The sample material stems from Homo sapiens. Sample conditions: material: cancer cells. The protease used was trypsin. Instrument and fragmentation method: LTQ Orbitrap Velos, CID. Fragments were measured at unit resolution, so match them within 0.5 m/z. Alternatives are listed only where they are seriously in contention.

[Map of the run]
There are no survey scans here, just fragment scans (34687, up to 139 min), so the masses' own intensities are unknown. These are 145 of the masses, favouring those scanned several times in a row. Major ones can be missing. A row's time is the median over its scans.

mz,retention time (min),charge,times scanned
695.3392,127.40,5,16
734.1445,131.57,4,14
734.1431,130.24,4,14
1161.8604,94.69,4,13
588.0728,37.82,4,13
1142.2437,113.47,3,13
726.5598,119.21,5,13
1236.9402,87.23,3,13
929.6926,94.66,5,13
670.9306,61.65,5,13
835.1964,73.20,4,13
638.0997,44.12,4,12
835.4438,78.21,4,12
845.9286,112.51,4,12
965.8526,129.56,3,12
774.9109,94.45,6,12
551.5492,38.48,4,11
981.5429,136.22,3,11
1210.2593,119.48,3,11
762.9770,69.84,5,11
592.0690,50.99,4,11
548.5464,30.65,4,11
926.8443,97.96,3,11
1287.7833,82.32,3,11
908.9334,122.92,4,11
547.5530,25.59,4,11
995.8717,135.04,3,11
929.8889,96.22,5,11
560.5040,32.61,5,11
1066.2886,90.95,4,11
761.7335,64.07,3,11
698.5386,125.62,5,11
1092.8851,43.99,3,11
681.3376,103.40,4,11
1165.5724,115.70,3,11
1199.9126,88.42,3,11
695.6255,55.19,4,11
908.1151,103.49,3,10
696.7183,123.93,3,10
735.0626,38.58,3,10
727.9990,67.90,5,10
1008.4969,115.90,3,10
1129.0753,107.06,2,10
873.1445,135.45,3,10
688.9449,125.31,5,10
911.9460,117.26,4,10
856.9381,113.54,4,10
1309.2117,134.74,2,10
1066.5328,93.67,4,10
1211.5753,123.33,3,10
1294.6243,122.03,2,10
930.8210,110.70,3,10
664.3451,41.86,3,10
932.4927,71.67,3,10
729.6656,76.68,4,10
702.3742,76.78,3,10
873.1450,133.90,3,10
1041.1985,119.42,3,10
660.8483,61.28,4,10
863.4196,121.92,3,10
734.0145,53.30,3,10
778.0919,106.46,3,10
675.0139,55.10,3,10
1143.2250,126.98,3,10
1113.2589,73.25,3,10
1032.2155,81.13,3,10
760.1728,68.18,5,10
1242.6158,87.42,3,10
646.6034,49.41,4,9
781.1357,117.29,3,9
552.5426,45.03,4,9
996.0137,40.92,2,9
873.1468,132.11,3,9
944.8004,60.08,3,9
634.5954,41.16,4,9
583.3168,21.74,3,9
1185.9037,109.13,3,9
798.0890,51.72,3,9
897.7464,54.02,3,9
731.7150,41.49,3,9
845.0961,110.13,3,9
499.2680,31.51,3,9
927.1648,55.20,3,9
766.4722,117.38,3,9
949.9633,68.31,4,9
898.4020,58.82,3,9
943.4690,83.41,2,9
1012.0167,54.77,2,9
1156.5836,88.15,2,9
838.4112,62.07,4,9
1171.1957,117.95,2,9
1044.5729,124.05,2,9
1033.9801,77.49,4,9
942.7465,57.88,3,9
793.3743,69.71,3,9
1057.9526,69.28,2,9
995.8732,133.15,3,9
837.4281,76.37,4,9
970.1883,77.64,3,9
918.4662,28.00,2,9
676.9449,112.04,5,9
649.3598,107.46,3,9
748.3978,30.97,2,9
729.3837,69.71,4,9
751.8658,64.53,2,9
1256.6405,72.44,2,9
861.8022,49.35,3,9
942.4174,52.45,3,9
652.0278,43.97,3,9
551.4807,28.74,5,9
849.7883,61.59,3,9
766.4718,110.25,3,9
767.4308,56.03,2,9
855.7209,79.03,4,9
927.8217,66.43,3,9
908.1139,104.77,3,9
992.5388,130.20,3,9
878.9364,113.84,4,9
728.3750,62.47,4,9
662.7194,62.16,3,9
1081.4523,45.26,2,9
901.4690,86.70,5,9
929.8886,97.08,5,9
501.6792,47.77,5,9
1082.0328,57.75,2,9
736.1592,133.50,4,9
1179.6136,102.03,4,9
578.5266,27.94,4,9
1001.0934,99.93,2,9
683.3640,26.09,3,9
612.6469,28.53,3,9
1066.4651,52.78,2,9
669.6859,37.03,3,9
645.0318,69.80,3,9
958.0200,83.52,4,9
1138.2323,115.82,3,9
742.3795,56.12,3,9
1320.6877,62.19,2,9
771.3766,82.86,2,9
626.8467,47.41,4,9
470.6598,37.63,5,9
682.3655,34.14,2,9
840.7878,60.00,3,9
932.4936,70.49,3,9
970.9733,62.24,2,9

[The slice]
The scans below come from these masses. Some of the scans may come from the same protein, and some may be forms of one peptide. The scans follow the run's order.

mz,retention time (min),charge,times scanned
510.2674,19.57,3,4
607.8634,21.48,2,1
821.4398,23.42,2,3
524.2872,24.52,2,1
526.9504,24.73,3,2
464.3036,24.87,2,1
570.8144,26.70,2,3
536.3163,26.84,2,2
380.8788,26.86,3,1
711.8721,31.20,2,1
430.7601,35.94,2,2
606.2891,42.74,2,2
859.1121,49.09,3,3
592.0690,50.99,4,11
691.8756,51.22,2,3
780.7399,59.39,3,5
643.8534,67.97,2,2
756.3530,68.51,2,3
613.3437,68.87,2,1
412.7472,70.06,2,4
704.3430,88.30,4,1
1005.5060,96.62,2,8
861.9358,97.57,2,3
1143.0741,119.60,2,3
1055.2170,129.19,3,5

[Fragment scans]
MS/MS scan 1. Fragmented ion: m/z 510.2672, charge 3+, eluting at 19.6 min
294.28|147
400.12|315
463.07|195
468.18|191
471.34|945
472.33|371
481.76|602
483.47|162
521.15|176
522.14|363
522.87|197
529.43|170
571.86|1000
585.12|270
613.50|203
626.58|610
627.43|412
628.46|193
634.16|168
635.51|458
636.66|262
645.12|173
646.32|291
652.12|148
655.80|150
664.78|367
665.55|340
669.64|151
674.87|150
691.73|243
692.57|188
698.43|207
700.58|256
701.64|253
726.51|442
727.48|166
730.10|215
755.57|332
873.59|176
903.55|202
Fragment annotation: 626.58 y5 | 755.57 y6 +E | 400.12 b3 +REN | 646.32 b5 +VF | 903.55 b7 +QE | 521.15 b8 2+ +H | 585.12 b9 2+ +Q | 635.51 b10 2+ +T
Best match: RENVFQEHQTLK (confident, 99%)

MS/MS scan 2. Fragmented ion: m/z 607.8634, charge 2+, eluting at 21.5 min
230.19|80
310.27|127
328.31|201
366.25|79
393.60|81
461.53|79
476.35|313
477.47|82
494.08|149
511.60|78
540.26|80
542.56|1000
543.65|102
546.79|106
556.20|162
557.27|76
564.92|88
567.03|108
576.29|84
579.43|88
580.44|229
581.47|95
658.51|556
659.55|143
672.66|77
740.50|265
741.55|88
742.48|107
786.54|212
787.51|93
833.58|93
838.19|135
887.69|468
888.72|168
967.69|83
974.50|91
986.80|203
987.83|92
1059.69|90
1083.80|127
Fragment annotation: 658.51 y6 | 786.54 y7 +K | 887.69 y8 +T | 986.80 y9 +V | 494.08 y9 2+ | 1083.80 y10 +P | 542.56 y10 2+ | 328.31 b3 +MPV | 967.69 b9 | 230.19 y2-H2O | 310.27 b3-H2O | 540.26 b5-NH3 | 659.55 y6 isotope | 787.51 y7 isotope | 888.72 y8 isotope | 987.83 y9 isotope
Best match: MPVTKPITVTK (confident, 99%)

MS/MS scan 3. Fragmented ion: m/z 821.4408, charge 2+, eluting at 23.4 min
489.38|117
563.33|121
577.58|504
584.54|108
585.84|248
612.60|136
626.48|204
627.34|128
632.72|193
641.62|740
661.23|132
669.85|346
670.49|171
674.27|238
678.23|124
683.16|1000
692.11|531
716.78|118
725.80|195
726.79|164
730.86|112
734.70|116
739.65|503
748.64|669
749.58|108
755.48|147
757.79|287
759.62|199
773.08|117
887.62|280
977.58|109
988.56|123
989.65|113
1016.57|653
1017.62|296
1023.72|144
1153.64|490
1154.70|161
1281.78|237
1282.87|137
Relative to scan 1, this peptide measures about 113.09 Da heavier. Shared peaks include that scan's y5 and y6. Moved by the same mass, divided by the ion's charge: that scan's b5 to 759.62 (b6 here), b7 to 1016.57 (b8 here), b8 2+ to 577.58 (b9 2+ here), b9 2+ to 641.62 (b10 2+ here), b10 2+ to 692.11 (b11 2+ here).
Fragment annotation: 489.38 y4 | 626.48 y5 +H | 755.48 y6 +E | 612.60 b5 | 759.62 b6 +F | 887.62 b7 +Q | 1016.57 b8 +E | 1153.64 b9 +H | 577.58 b9 2+ | 1281.78 b10 +Q | 641.62 b10 2+ | 692.11 b11 2+ +T | 748.64 b12 2+ +L | 584.54 a5 | 1017.62 b8 isotope | 1154.70 b9 isotope | 1282.87 b10 isotope
Best match: LRENVFQEHQTLK (confident, 99%)

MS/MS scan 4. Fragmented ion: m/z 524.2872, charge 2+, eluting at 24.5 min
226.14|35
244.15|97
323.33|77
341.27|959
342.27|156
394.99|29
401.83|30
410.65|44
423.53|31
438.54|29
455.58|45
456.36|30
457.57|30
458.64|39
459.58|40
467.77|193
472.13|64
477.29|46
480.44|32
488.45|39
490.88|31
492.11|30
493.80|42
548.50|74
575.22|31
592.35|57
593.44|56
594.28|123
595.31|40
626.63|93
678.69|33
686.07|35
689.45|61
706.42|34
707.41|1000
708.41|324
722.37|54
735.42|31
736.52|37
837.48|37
Fragment annotation: 244.15 y2 +PK | 341.27 y3 +P | 706.42 y6 +LHD | 837.48 y7 +M | 467.77 y8 2+ +P | 342.27 b3 +LPM | 592.35 b5 +LH | 707.41 b6 +D | 226.14 y2-H2O | 323.33 y3-H2O | 708.41 b6 isotope
Best match: LPMLHDPPK (confident, 99%)

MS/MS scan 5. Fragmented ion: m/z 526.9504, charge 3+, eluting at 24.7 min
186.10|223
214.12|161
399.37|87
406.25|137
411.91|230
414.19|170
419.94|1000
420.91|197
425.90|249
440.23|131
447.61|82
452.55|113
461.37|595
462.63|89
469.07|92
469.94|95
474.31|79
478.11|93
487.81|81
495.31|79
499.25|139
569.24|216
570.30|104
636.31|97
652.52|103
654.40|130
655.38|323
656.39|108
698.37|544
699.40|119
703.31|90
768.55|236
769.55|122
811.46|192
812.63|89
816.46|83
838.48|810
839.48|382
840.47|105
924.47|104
Fragment annotation: 440.23 y3 +QHR | 569.24 y4 +E | 698.37 y5 +E | 811.46 y6 +L | 406.25 y6 2+ | 924.47 y7 +L | 462.63 y7 2+ | 414.19 b3 +REQ | 655.38 b5 +LQ | 768.55 b6 +L | 656.39 b5 isotope | 699.40 y5 isotope | 769.55 b6 isotope | 812.63 y6 isotope
Best match: REQLQLLEEQHR (confident, 99%)

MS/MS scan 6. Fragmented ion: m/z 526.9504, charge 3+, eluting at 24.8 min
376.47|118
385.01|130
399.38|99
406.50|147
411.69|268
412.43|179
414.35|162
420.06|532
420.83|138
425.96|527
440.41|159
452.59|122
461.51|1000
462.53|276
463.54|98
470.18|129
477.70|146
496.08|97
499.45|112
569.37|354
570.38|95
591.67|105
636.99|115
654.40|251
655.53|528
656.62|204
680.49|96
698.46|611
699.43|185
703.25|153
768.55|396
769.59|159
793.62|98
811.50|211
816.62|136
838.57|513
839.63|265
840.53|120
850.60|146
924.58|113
Same precursor as scan 5 and at about the same time. Shared peaks include that scan's b5, b6, y3, y4, y5, y6, y6 2+ and y7.
Fragment annotation: 440.41 y3 +QHR | 569.37 y4 +E | 698.46 y5 +E | 811.50 y6 +L | 406.50 y6 2+ | 924.58 y7 +L | 414.35 b3 +REQ | 655.53 b5 +LQ | 768.55 b6 +L | 385.01 b6 2+ | 499.45 a4 | 703.25 b11 2+ or y11-H2O 2+ | 656.62 b5 isotope | 699.43 y5 isotope | 769.59 b6 isotope
Best match: REQLQLLEEQHR (confident, 99%)

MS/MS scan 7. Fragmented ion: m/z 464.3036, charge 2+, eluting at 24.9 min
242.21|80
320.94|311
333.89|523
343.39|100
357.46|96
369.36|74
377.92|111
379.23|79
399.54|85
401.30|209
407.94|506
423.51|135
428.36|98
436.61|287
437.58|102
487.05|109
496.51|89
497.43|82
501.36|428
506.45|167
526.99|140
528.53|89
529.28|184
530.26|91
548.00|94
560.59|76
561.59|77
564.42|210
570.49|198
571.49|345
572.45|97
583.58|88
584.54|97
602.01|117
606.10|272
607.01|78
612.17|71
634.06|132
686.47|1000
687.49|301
Fragment annotation: 401.30 y3 +IIR | 571.49 y5 +GL | 686.47 y6 +D | 407.94 y7 2+ +K | 242.21 b2 +IK | 320.94 b6 2+ | 572.45 y5 isotope | 687.49 y6 isotope
Best match: IKDGLIIR (fairly confident, 95%)

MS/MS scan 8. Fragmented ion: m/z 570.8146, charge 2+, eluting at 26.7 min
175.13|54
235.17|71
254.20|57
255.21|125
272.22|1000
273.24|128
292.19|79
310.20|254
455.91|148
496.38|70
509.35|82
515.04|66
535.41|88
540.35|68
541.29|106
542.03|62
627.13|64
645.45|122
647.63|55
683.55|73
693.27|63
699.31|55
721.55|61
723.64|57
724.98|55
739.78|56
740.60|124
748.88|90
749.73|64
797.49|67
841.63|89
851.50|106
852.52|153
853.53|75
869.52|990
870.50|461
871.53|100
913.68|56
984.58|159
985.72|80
Fragment annotation: 175.13 y1 +R | 869.52 y8 | 255.21 y2-NH3 or b2-NH3 | 272.22 y2 or b2 | 851.50 b8-H2O or y8-H2O | 852.52 y8-NH3 or b8-NH3 | 870.50 y8 isotope
Best match: DRSPIRGSPR (confident, 98%)

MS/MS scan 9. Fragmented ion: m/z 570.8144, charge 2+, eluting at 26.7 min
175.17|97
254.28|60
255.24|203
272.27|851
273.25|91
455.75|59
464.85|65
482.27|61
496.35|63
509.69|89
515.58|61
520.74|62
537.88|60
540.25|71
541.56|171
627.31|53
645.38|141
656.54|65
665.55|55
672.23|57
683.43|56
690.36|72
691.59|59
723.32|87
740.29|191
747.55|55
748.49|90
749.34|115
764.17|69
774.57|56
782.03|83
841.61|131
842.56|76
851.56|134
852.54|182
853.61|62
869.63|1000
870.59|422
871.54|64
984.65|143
Fragment annotation: 175.17 y1 +R | 272.27 y2 +P | 645.38 y5 +MIE | 774.57 y6 +E | 984.65 y8 +PL | 869.63 b7 | 255.24 y2-NH3 | 851.56 b7-H2O | 852.54 b7-NH3 | 841.61 a7 | 853.61 b7-NH3 isotope | 870.59 b7 isotope
Best match: RPLEMIEPR (confident, 99%)

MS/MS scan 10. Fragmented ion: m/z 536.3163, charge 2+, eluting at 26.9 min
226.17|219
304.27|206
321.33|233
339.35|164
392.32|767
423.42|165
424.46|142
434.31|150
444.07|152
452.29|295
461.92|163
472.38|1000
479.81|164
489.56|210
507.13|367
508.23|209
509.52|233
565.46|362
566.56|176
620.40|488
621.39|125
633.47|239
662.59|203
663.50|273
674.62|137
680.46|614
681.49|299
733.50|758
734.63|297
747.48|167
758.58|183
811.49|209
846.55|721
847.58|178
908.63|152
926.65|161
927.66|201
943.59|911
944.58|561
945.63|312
Fragment annotation: 392.32 y3 +MNK | 507.13 y4 +D | 620.40 y5 +I | 733.50 y6 +L | 846.55 y7 +L | 943.59 y8 +P | 472.38 y8 2+ | 226.17 b2 +KP | 339.35 b3 +L | 452.29 b4 +L | 565.46 b5 +I | 680.46 b6 +D | 811.49 b7 +M | 321.33 b3-H2O | 434.31 b4-H2O | 663.50 b6-NH3 | 908.63 b8-NH3 | 566.56 b5 isotope | 621.39 y5 isotope | 681.49 b6 isotope | 734.63 y6 isotope | 847.58 y7 isotope | 944.58 y8 isotope
Best match: KPLLIDMNK (confident, 99%)

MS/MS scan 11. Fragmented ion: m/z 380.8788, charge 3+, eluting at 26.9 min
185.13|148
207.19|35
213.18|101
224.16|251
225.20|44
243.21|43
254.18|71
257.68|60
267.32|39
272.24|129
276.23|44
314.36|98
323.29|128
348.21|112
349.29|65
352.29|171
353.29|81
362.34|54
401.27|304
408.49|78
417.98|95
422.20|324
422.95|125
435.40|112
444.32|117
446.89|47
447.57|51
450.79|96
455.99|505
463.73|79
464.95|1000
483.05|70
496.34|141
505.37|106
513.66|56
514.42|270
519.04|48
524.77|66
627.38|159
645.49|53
Fragment annotation: 272.24 y2 +PR | 401.27 y3 +E | 514.42 y4 +I | 257.68 y4 2+ | 645.49 y5 +M | 323.29 y5 2+ | 444.32 y7 2+ +LE | 496.34 b4 | 627.38 b5 +M | 314.36 b5 2+ or y5-H2O 2+ | 435.40 b7 2+ or y7-H2O 2+
Best match: RPLEMIEPR (confident, 99%)

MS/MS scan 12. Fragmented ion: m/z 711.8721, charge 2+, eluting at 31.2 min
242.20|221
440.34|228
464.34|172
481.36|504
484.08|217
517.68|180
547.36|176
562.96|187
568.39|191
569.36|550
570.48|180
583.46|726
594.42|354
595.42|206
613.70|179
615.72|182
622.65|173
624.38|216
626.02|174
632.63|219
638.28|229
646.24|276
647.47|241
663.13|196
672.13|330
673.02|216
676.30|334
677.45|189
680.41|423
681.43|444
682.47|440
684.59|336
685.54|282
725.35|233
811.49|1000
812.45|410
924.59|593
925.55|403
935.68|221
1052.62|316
Relative to scan 5, this peptide measures about 156.10 Da lighter. The peaks in common include scan 5's y3, y4, y6 and y7.
Fragment annotation: 440.34 y3 +QHR | 569.36 y4 +E | 811.49 y6 +LE | 924.59 y7 +L | 1052.62 y8 +Q | 583.46 y9 2+ +L | 725.35 b6 | 481.36 b4-H2O | 594.42 b5-H2O | 570.48 y4 isotope | 812.45 y6 isotope | 925.55 y7 isotope
Best match: EQLQLLEEQHR (confident, 99%)

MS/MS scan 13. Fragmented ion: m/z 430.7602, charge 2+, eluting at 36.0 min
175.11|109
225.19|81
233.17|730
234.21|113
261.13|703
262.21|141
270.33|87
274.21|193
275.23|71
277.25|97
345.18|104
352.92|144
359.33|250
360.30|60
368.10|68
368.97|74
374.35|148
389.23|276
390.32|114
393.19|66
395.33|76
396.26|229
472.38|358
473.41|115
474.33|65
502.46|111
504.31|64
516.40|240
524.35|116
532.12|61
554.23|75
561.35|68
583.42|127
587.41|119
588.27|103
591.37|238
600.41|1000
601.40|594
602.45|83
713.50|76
Fragment annotation: 600.41 y5 | 233.17 a2 | 261.13 y2 or b2 | 374.35 y3 or b3
Best match: M(+15.99)IIIIIE (doubtful, 30%) or RLVM(+15.99)GLR (doubtful, 10%)

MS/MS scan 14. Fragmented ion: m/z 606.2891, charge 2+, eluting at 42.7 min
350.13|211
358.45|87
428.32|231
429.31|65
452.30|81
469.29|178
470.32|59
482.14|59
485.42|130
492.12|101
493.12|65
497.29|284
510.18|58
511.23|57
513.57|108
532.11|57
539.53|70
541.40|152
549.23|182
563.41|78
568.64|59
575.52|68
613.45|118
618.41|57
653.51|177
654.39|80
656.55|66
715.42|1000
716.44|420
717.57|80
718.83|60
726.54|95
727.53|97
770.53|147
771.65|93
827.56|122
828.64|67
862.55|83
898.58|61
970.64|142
Fragment annotation: 618.41 y6 | 715.42 y7 +P | 358.45 y7 2+ | 862.55 y8 +F | 513.57 y9 2+ +Y | 350.13 b3 +GEY | 497.29 b4 +F | 469.29 a4 | 716.44 y7 isotope
Best match: GEYFPGTGDLR (leaning, 65%)

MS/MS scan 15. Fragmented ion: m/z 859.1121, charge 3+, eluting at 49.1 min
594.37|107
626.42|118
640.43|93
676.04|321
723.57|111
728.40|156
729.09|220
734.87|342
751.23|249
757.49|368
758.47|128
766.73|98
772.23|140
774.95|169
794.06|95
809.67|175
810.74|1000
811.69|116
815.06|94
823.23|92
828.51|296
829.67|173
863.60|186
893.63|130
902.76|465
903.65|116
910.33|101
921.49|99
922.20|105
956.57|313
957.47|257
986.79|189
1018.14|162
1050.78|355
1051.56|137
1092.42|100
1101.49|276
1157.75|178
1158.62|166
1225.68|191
Fragment annotation: 956.57 y9 | 1225.68 y12 +PTA | 910.33 y18 2+ | 626.42 b5 | 757.49 b6 +M | 640.43 b11 2+ | 676.04 b12 2+ +A | 774.95 b14 2+ +PT | 810.74 b15 2+ +A | 902.76 b17 2+ +PS | 986.79 b19 2+ +PA | 1050.78 b20 2+ +Q | 1101.49 b21 2+ +T | 734.87 b21 3+ | 1157.75 b22 2+ +L | 893.63 b17-H2O 2+ | 772.23 y7 or b22 3+ | 758.47 b6 isotope
Best match: RVEIQMPKPAEAPTAPSPAQTLEN (fairly confident, 90%)

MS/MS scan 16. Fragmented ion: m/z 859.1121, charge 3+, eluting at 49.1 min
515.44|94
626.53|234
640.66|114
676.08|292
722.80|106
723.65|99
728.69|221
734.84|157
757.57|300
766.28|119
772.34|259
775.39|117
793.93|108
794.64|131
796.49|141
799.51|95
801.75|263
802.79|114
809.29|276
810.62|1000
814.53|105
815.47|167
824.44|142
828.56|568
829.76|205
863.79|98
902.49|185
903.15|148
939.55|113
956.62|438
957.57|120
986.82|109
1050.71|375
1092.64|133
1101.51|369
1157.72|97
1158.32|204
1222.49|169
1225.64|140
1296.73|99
Same precursor as scan 15 and at about the same time. The peaks in common include scan 15's b17 2+, b19 2+, b20 2+, b21 2+, b21 3+, b22 2+, y9 and y12.
Fragment annotation: 956.62 y9 | 1225.64 y12 +PTA | 1296.73 y13 +A | 626.53 b5 | 757.57 b6 +M | 640.66 b11 2+ | 676.08 b12 2+ +A | 810.62 b15 2+ +PTA | 902.49 b17 2+ +PS | 986.82 b19 2+ +PA | 1050.71 b20 2+ +Q | 1101.51 b21 2+ +T | 734.84 b21 3+ | 1157.72 b22 2+ +L | 1222.49 b23 2+ +E | 939.55 y9-NH3 | 801.75 b15-H2O 2+ | 957.57 y9 isotope
Best match: RVEIQMPKPAEAPTAPSPAQTLEN (confident, 99%)

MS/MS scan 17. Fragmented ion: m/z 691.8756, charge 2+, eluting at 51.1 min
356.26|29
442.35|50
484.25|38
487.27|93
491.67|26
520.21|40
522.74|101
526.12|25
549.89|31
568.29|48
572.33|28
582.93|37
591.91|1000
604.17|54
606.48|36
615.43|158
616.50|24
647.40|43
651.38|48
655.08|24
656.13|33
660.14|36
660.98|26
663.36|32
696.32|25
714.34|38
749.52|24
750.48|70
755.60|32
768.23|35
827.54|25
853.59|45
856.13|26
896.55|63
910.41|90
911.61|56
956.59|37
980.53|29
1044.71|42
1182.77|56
Fragment annotation: 487.27 y4 | 615.43 y5 +K | 714.34 y6 +V | 827.54 y7 +L | 956.59 y8 +E | 1182.77 y10 +PE | 591.91 y10 2+ | 896.55 b8 | 651.38 b6-H2O | 750.48 b7-H2O | 616.50 y5 isotope
Best match: TVPEELVKPEEL (confident, 99%)

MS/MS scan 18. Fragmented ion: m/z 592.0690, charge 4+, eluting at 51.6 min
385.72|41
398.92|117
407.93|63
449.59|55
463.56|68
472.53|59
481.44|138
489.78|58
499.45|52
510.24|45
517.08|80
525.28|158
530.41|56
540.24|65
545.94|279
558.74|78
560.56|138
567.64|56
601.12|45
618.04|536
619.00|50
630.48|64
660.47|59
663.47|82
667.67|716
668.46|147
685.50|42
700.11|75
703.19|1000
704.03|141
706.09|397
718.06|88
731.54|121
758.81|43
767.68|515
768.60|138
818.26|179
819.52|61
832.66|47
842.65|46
Fragment annotation: no assignments
Best match: no confident match

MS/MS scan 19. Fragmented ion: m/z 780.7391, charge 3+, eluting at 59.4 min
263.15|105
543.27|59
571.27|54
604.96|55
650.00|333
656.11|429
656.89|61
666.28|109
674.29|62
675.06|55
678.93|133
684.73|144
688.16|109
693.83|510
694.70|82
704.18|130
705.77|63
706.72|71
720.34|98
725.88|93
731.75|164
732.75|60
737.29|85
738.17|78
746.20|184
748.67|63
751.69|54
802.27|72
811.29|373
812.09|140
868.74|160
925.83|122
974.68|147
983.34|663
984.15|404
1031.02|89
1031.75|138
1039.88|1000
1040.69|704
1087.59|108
Fragment annotation: 983.34 y8 | 868.74 b7 | 737.29 y6-H2O or y13 2+ | 984.15 y8 isotope
Best match: VKVTFRHDSSTVEVQDDHIK (fairly confident, 90%)

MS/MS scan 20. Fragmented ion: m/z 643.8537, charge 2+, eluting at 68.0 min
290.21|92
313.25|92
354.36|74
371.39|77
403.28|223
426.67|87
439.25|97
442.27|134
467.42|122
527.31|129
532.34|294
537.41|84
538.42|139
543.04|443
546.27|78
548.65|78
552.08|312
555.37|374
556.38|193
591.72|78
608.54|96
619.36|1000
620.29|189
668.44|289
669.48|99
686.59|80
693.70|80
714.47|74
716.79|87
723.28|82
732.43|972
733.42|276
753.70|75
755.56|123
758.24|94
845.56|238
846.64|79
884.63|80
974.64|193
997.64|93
Fragment annotation: 290.21 y2 +DR | 403.28 y3 +L | 532.34 y4 +E | 619.36 y5 +S | 732.43 y6 +I | 845.56 y7 +L | 974.64 y8 +E | 552.08 y9 2+ +Q | 608.54 y10 2+ +L | 313.25 b3 +ALQ | 442.27 b4 +E | 555.37 b5 +L | 668.44 b6 +I | 755.56 b7 +S | 884.63 b8 +E | 997.64 b9 +L | 714.47 y6-H2O | 543.04 y9-H2O 2+ | 537.41 b5-H2O | 538.42 b5-NH3 | 620.29 y5 isotope | 669.48 b6 isotope | 733.42 y6 isotope | 846.64 y7 isotope
Best match: ALQELISELDR (confident, 99%)

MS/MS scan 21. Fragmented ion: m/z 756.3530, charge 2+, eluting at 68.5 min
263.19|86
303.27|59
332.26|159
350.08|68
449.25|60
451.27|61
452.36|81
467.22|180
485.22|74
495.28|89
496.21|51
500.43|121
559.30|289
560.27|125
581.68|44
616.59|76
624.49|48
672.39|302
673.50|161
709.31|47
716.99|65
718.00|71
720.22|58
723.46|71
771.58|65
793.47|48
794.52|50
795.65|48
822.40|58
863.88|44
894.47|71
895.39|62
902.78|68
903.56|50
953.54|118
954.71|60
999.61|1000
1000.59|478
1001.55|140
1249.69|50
Fragment annotation: 303.27 y2 +HF | 559.30 y5 +GAQ | 672.39 y6 +L | 771.58 y7 +V | 999.61 y9 +PM | 500.43 y9 2+ | 1249.69 y11 +SY | 263.19 b2 +FD | 350.08 b3 +S | 953.54 b8 | 332.26 b3-H2O | 495.28 b4-H2O | 723.46 b6-H2O | 822.40 b7-H2O | 560.27 y5 isotope | 673.50 y6 isotope | 954.71 b8 isotope | 1000.59 y9 isotope
Best match: FDSYPMVLGAQHF (confident, 99%)

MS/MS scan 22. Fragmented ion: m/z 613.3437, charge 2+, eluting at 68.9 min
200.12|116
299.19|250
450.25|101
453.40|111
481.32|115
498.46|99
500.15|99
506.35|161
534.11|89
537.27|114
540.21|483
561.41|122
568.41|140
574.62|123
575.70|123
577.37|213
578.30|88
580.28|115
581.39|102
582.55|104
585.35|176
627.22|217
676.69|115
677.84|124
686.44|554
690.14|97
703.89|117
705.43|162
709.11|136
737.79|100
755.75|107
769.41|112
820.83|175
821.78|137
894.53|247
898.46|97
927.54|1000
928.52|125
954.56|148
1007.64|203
Fragment annotation: 686.44 y7 | 927.54 y10 +PGS | 200.12 b2 +AQ | 299.19 b3 +V | 453.40 b5 +PG | 540.21 b6 +S | 627.22 b7 +S | 894.53 b10 +PGL | 1007.64 b11 +L | 928.52 y10 isotope
Best match: AQVPGSSPGLLSL (confident, 99%)

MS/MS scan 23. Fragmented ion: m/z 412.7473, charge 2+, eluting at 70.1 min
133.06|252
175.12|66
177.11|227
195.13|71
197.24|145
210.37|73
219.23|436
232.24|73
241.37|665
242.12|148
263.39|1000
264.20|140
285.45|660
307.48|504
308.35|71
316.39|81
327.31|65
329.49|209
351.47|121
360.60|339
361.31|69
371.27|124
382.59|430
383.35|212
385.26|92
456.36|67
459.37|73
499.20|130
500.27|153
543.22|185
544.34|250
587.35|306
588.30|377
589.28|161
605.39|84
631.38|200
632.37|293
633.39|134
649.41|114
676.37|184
Fragment annotation: no assignments
Best match: no peptide assigned

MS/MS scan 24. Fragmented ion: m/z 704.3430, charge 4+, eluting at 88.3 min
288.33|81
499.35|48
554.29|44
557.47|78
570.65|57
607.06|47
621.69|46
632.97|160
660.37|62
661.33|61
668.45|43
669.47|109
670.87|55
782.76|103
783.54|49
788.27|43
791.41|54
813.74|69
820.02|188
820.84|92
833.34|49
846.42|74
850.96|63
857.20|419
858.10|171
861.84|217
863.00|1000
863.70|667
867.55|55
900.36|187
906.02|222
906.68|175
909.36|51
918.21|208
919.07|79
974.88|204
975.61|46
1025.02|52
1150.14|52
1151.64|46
Fragment annotation: 288.33 y2 +LR | 632.97 y10 2+ | 782.76 y13 2+ +GEL | 861.84 y15 2+ +GT | 918.21 y16 2+ +L | 974.88 y17 2+ +I | 820.02 y22 3+ | 863.00 y23 3+ +E | 906.02 y24 3+ +E | 867.55 b8 | 857.20 b16 2+
Best match: VEESGEHVILGTGELYLDCVMHDLR (fairly confident, 90%)

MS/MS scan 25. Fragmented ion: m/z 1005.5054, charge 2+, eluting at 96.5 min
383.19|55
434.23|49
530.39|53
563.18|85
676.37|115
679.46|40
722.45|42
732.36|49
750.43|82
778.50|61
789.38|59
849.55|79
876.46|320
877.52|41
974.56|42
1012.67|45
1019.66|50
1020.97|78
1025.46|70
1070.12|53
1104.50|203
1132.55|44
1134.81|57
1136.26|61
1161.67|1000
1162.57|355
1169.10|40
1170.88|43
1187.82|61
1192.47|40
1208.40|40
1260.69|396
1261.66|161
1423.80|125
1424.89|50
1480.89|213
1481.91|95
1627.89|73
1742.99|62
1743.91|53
Fragment annotation: 434.23 y3 +QMR | 563.18 y4 +E | 676.37 y5 +L | 789.38 y6 +I | 876.46 y7 +S | 1104.50 y9 +ID | 1161.67 y10 +G | 1260.69 y11 +V | 1423.80 y12 +Y | 1480.89 y13 +G | 1627.89 y14 +F | 1742.99 y15 +D | 383.19 b4 | 530.39 b5 +F | 750.43 b7 +GY | 849.55 b8 +V | 1019.66 b10 +GI | 1134.81 b11 +D | 974.56 y8-NH3 | 732.36 b7-H2O | 722.45 a7 | 877.52 y7 isotope | 1162.57 y10 isotope | 1261.66 y11 isotope | 1424.89 y12 isotope | 1481.91 y13 isotope | 1743.91 y15 isotope
Best match: APVDFGYVGIDSILEQMR (confident, 99%)

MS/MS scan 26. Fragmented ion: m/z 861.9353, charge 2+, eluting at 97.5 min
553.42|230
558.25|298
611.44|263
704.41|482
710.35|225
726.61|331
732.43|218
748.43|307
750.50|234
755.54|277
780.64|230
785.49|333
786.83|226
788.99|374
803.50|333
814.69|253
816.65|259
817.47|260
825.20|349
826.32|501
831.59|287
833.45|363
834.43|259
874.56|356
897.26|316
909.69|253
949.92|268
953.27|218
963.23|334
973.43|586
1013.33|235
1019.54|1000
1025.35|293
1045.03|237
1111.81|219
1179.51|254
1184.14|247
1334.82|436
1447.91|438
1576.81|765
Relative to scan 25, the neutral mass is about 287.14 Da lighter. Recurring here: scan 25's b7 and b10. Shifted by that mass: that scan's y9 to 817.47 (y7 here), y10 to 874.56 (y8 here), y11 to 973.43 (y9 here).
Fragment annotation: 704.41 y6 | 817.47 y7 +I | 874.56 y8 +G | 973.43 y9 +V | 750.50 b7 | 1019.54 b10 +VGI | 1334.82 b13 +DSI | 1447.91 b14 +L | 1576.81 b15 +E | 732.43 b7-H2O | 831.59 b8-H2O
Best match: APVDFGYVGIDSILEQ (fairly confident, 90%)

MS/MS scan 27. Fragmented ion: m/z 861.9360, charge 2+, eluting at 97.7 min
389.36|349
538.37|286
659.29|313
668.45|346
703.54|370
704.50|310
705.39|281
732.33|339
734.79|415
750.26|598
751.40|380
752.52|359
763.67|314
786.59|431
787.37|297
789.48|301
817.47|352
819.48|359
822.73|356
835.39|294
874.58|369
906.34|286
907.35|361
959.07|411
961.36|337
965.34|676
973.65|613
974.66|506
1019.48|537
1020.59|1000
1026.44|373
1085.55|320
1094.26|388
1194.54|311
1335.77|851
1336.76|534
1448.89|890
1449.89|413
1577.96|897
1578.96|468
Fragment annotation: 389.36 y3 +LEQ | 817.47 y7 | 874.58 y8 +G | 973.65 y9 +V | 750.26 b7 | 906.34 b9 +VG | 1019.48 b10 +I | 732.33 b7-H2O | 751.40 b7 isotope
Best match: APVDFGYVGIDSILEQ (tentative, 45%)

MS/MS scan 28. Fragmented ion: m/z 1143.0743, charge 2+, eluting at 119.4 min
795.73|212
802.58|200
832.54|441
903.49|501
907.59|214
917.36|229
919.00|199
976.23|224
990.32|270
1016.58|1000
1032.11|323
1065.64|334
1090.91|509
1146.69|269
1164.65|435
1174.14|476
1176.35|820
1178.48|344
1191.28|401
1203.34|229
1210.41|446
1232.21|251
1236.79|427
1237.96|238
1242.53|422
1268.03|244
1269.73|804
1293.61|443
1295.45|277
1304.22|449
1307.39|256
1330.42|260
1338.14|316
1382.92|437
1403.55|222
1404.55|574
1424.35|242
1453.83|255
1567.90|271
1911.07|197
Fragment annotation: 1269.73 y12 | 1382.92 y13 +I | 1453.83 y14 +A | 832.54 b7 | 903.49 b8 +A | 1016.58 b9 +I | 1404.55 b13 | 1911.07 b17 | 1090.91 b20 2+ +GLV
Best match: VDKNDIFAIGSLMDDYLGLVS (fairly confident, 90%)

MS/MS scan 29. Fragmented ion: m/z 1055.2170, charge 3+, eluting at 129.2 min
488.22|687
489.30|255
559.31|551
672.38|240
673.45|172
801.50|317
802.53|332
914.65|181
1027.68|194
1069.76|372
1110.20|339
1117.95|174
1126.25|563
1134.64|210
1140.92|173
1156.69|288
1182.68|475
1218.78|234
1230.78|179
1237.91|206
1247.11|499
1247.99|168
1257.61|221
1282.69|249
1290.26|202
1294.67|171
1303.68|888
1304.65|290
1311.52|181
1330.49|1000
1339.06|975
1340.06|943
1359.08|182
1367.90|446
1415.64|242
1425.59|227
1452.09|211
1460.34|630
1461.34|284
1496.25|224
Fragment annotation: no assignments
Best match: none found

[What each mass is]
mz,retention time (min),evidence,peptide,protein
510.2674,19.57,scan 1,RENVFQEHQTLK,CTTN
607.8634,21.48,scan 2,MPVTKPITVTK,ZNF512B
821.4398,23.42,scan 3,LRENVFQEHQTLK,CTTN
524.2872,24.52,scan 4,LPMLHDPPK,ZNF512B
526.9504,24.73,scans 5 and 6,REQLQLLEEQHR,PLEC
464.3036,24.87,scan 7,IKDGLIIR,RPL19
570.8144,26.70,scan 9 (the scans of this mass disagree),RPLEMIEPR,RPS16
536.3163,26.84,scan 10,KPLLIDMNK,PLEC
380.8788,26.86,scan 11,RPLEMIEPR,RPS16
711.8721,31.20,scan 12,EQLQLLEEQHR,PLEC
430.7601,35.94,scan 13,M(+15.99)IIIIIE (only a guess),"PLEC, if the peptide is right"
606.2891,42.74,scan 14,GEYFPGTGDLR (uncertain),"HDAC2 (or a close relative), if the peptide is right"
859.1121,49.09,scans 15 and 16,RVEIQMPKPAEAPTAPSPAQTLEN,SEPTIN9
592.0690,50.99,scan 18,unknown,-
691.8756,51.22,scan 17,TVPEELVKPEEL,PRPF19
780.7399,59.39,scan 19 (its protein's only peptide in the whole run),VKVTFRHDSSTVEVQDDHIK,ARID4B (rests on one peptide)
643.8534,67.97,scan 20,ALQELISELDR,TRIM21
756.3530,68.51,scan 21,FDSYPMVLGAQHF,TRIM21
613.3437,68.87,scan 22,AQVPGSSPGLLSL,THOC6
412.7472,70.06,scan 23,unknown,-
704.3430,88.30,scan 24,VEESGEHVILGTGELYLDCVMHDLR,EFTUD2
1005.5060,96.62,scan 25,APVDFGYVGIDSILEQMR,SEPTIN9
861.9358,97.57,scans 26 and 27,APVDFGYVGIDSILEQ,SEPTIN9
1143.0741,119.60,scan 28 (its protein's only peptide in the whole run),VDKNDIFAIGSLMDDYLGLVS,POLR2G (rests on one peptide)
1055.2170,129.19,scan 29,unknown,-

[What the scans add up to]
- Scans 1 and 3: 2 peptides of Src substrate cortactin (CTTN, Q14247). These scans cover residues 58-70 of its 550 residues.
- Scans 2 and 4: 2 peptides of Zinc finger protein 512B (ZNF512B, Q96KM6). These scans cover residues 31-39 and 252-262 of its 892 residues.
- Scans 5, 6, 10 and 12: 3 peptides of Plectin (PLEC, Q15149). These scans cover residues 338-346 and 2732-2743 of its 4684 residues. Scan 13 may belong here too.
- Scans 15, 16, 25 and 26: 3 peptides of Septin-9 (SEPTIN9, Q9UHD8). These scans cover residues 187-210 and 272-289 of its 586 residues. Scan 27 may belong here too.
- Scans 20 and 21: 2 peptides of E3 ubiquitin-protein ligase TRIM21 (TRIM21, P19474). These scans cover residues 224-234 and 325-337 of its 475 residues.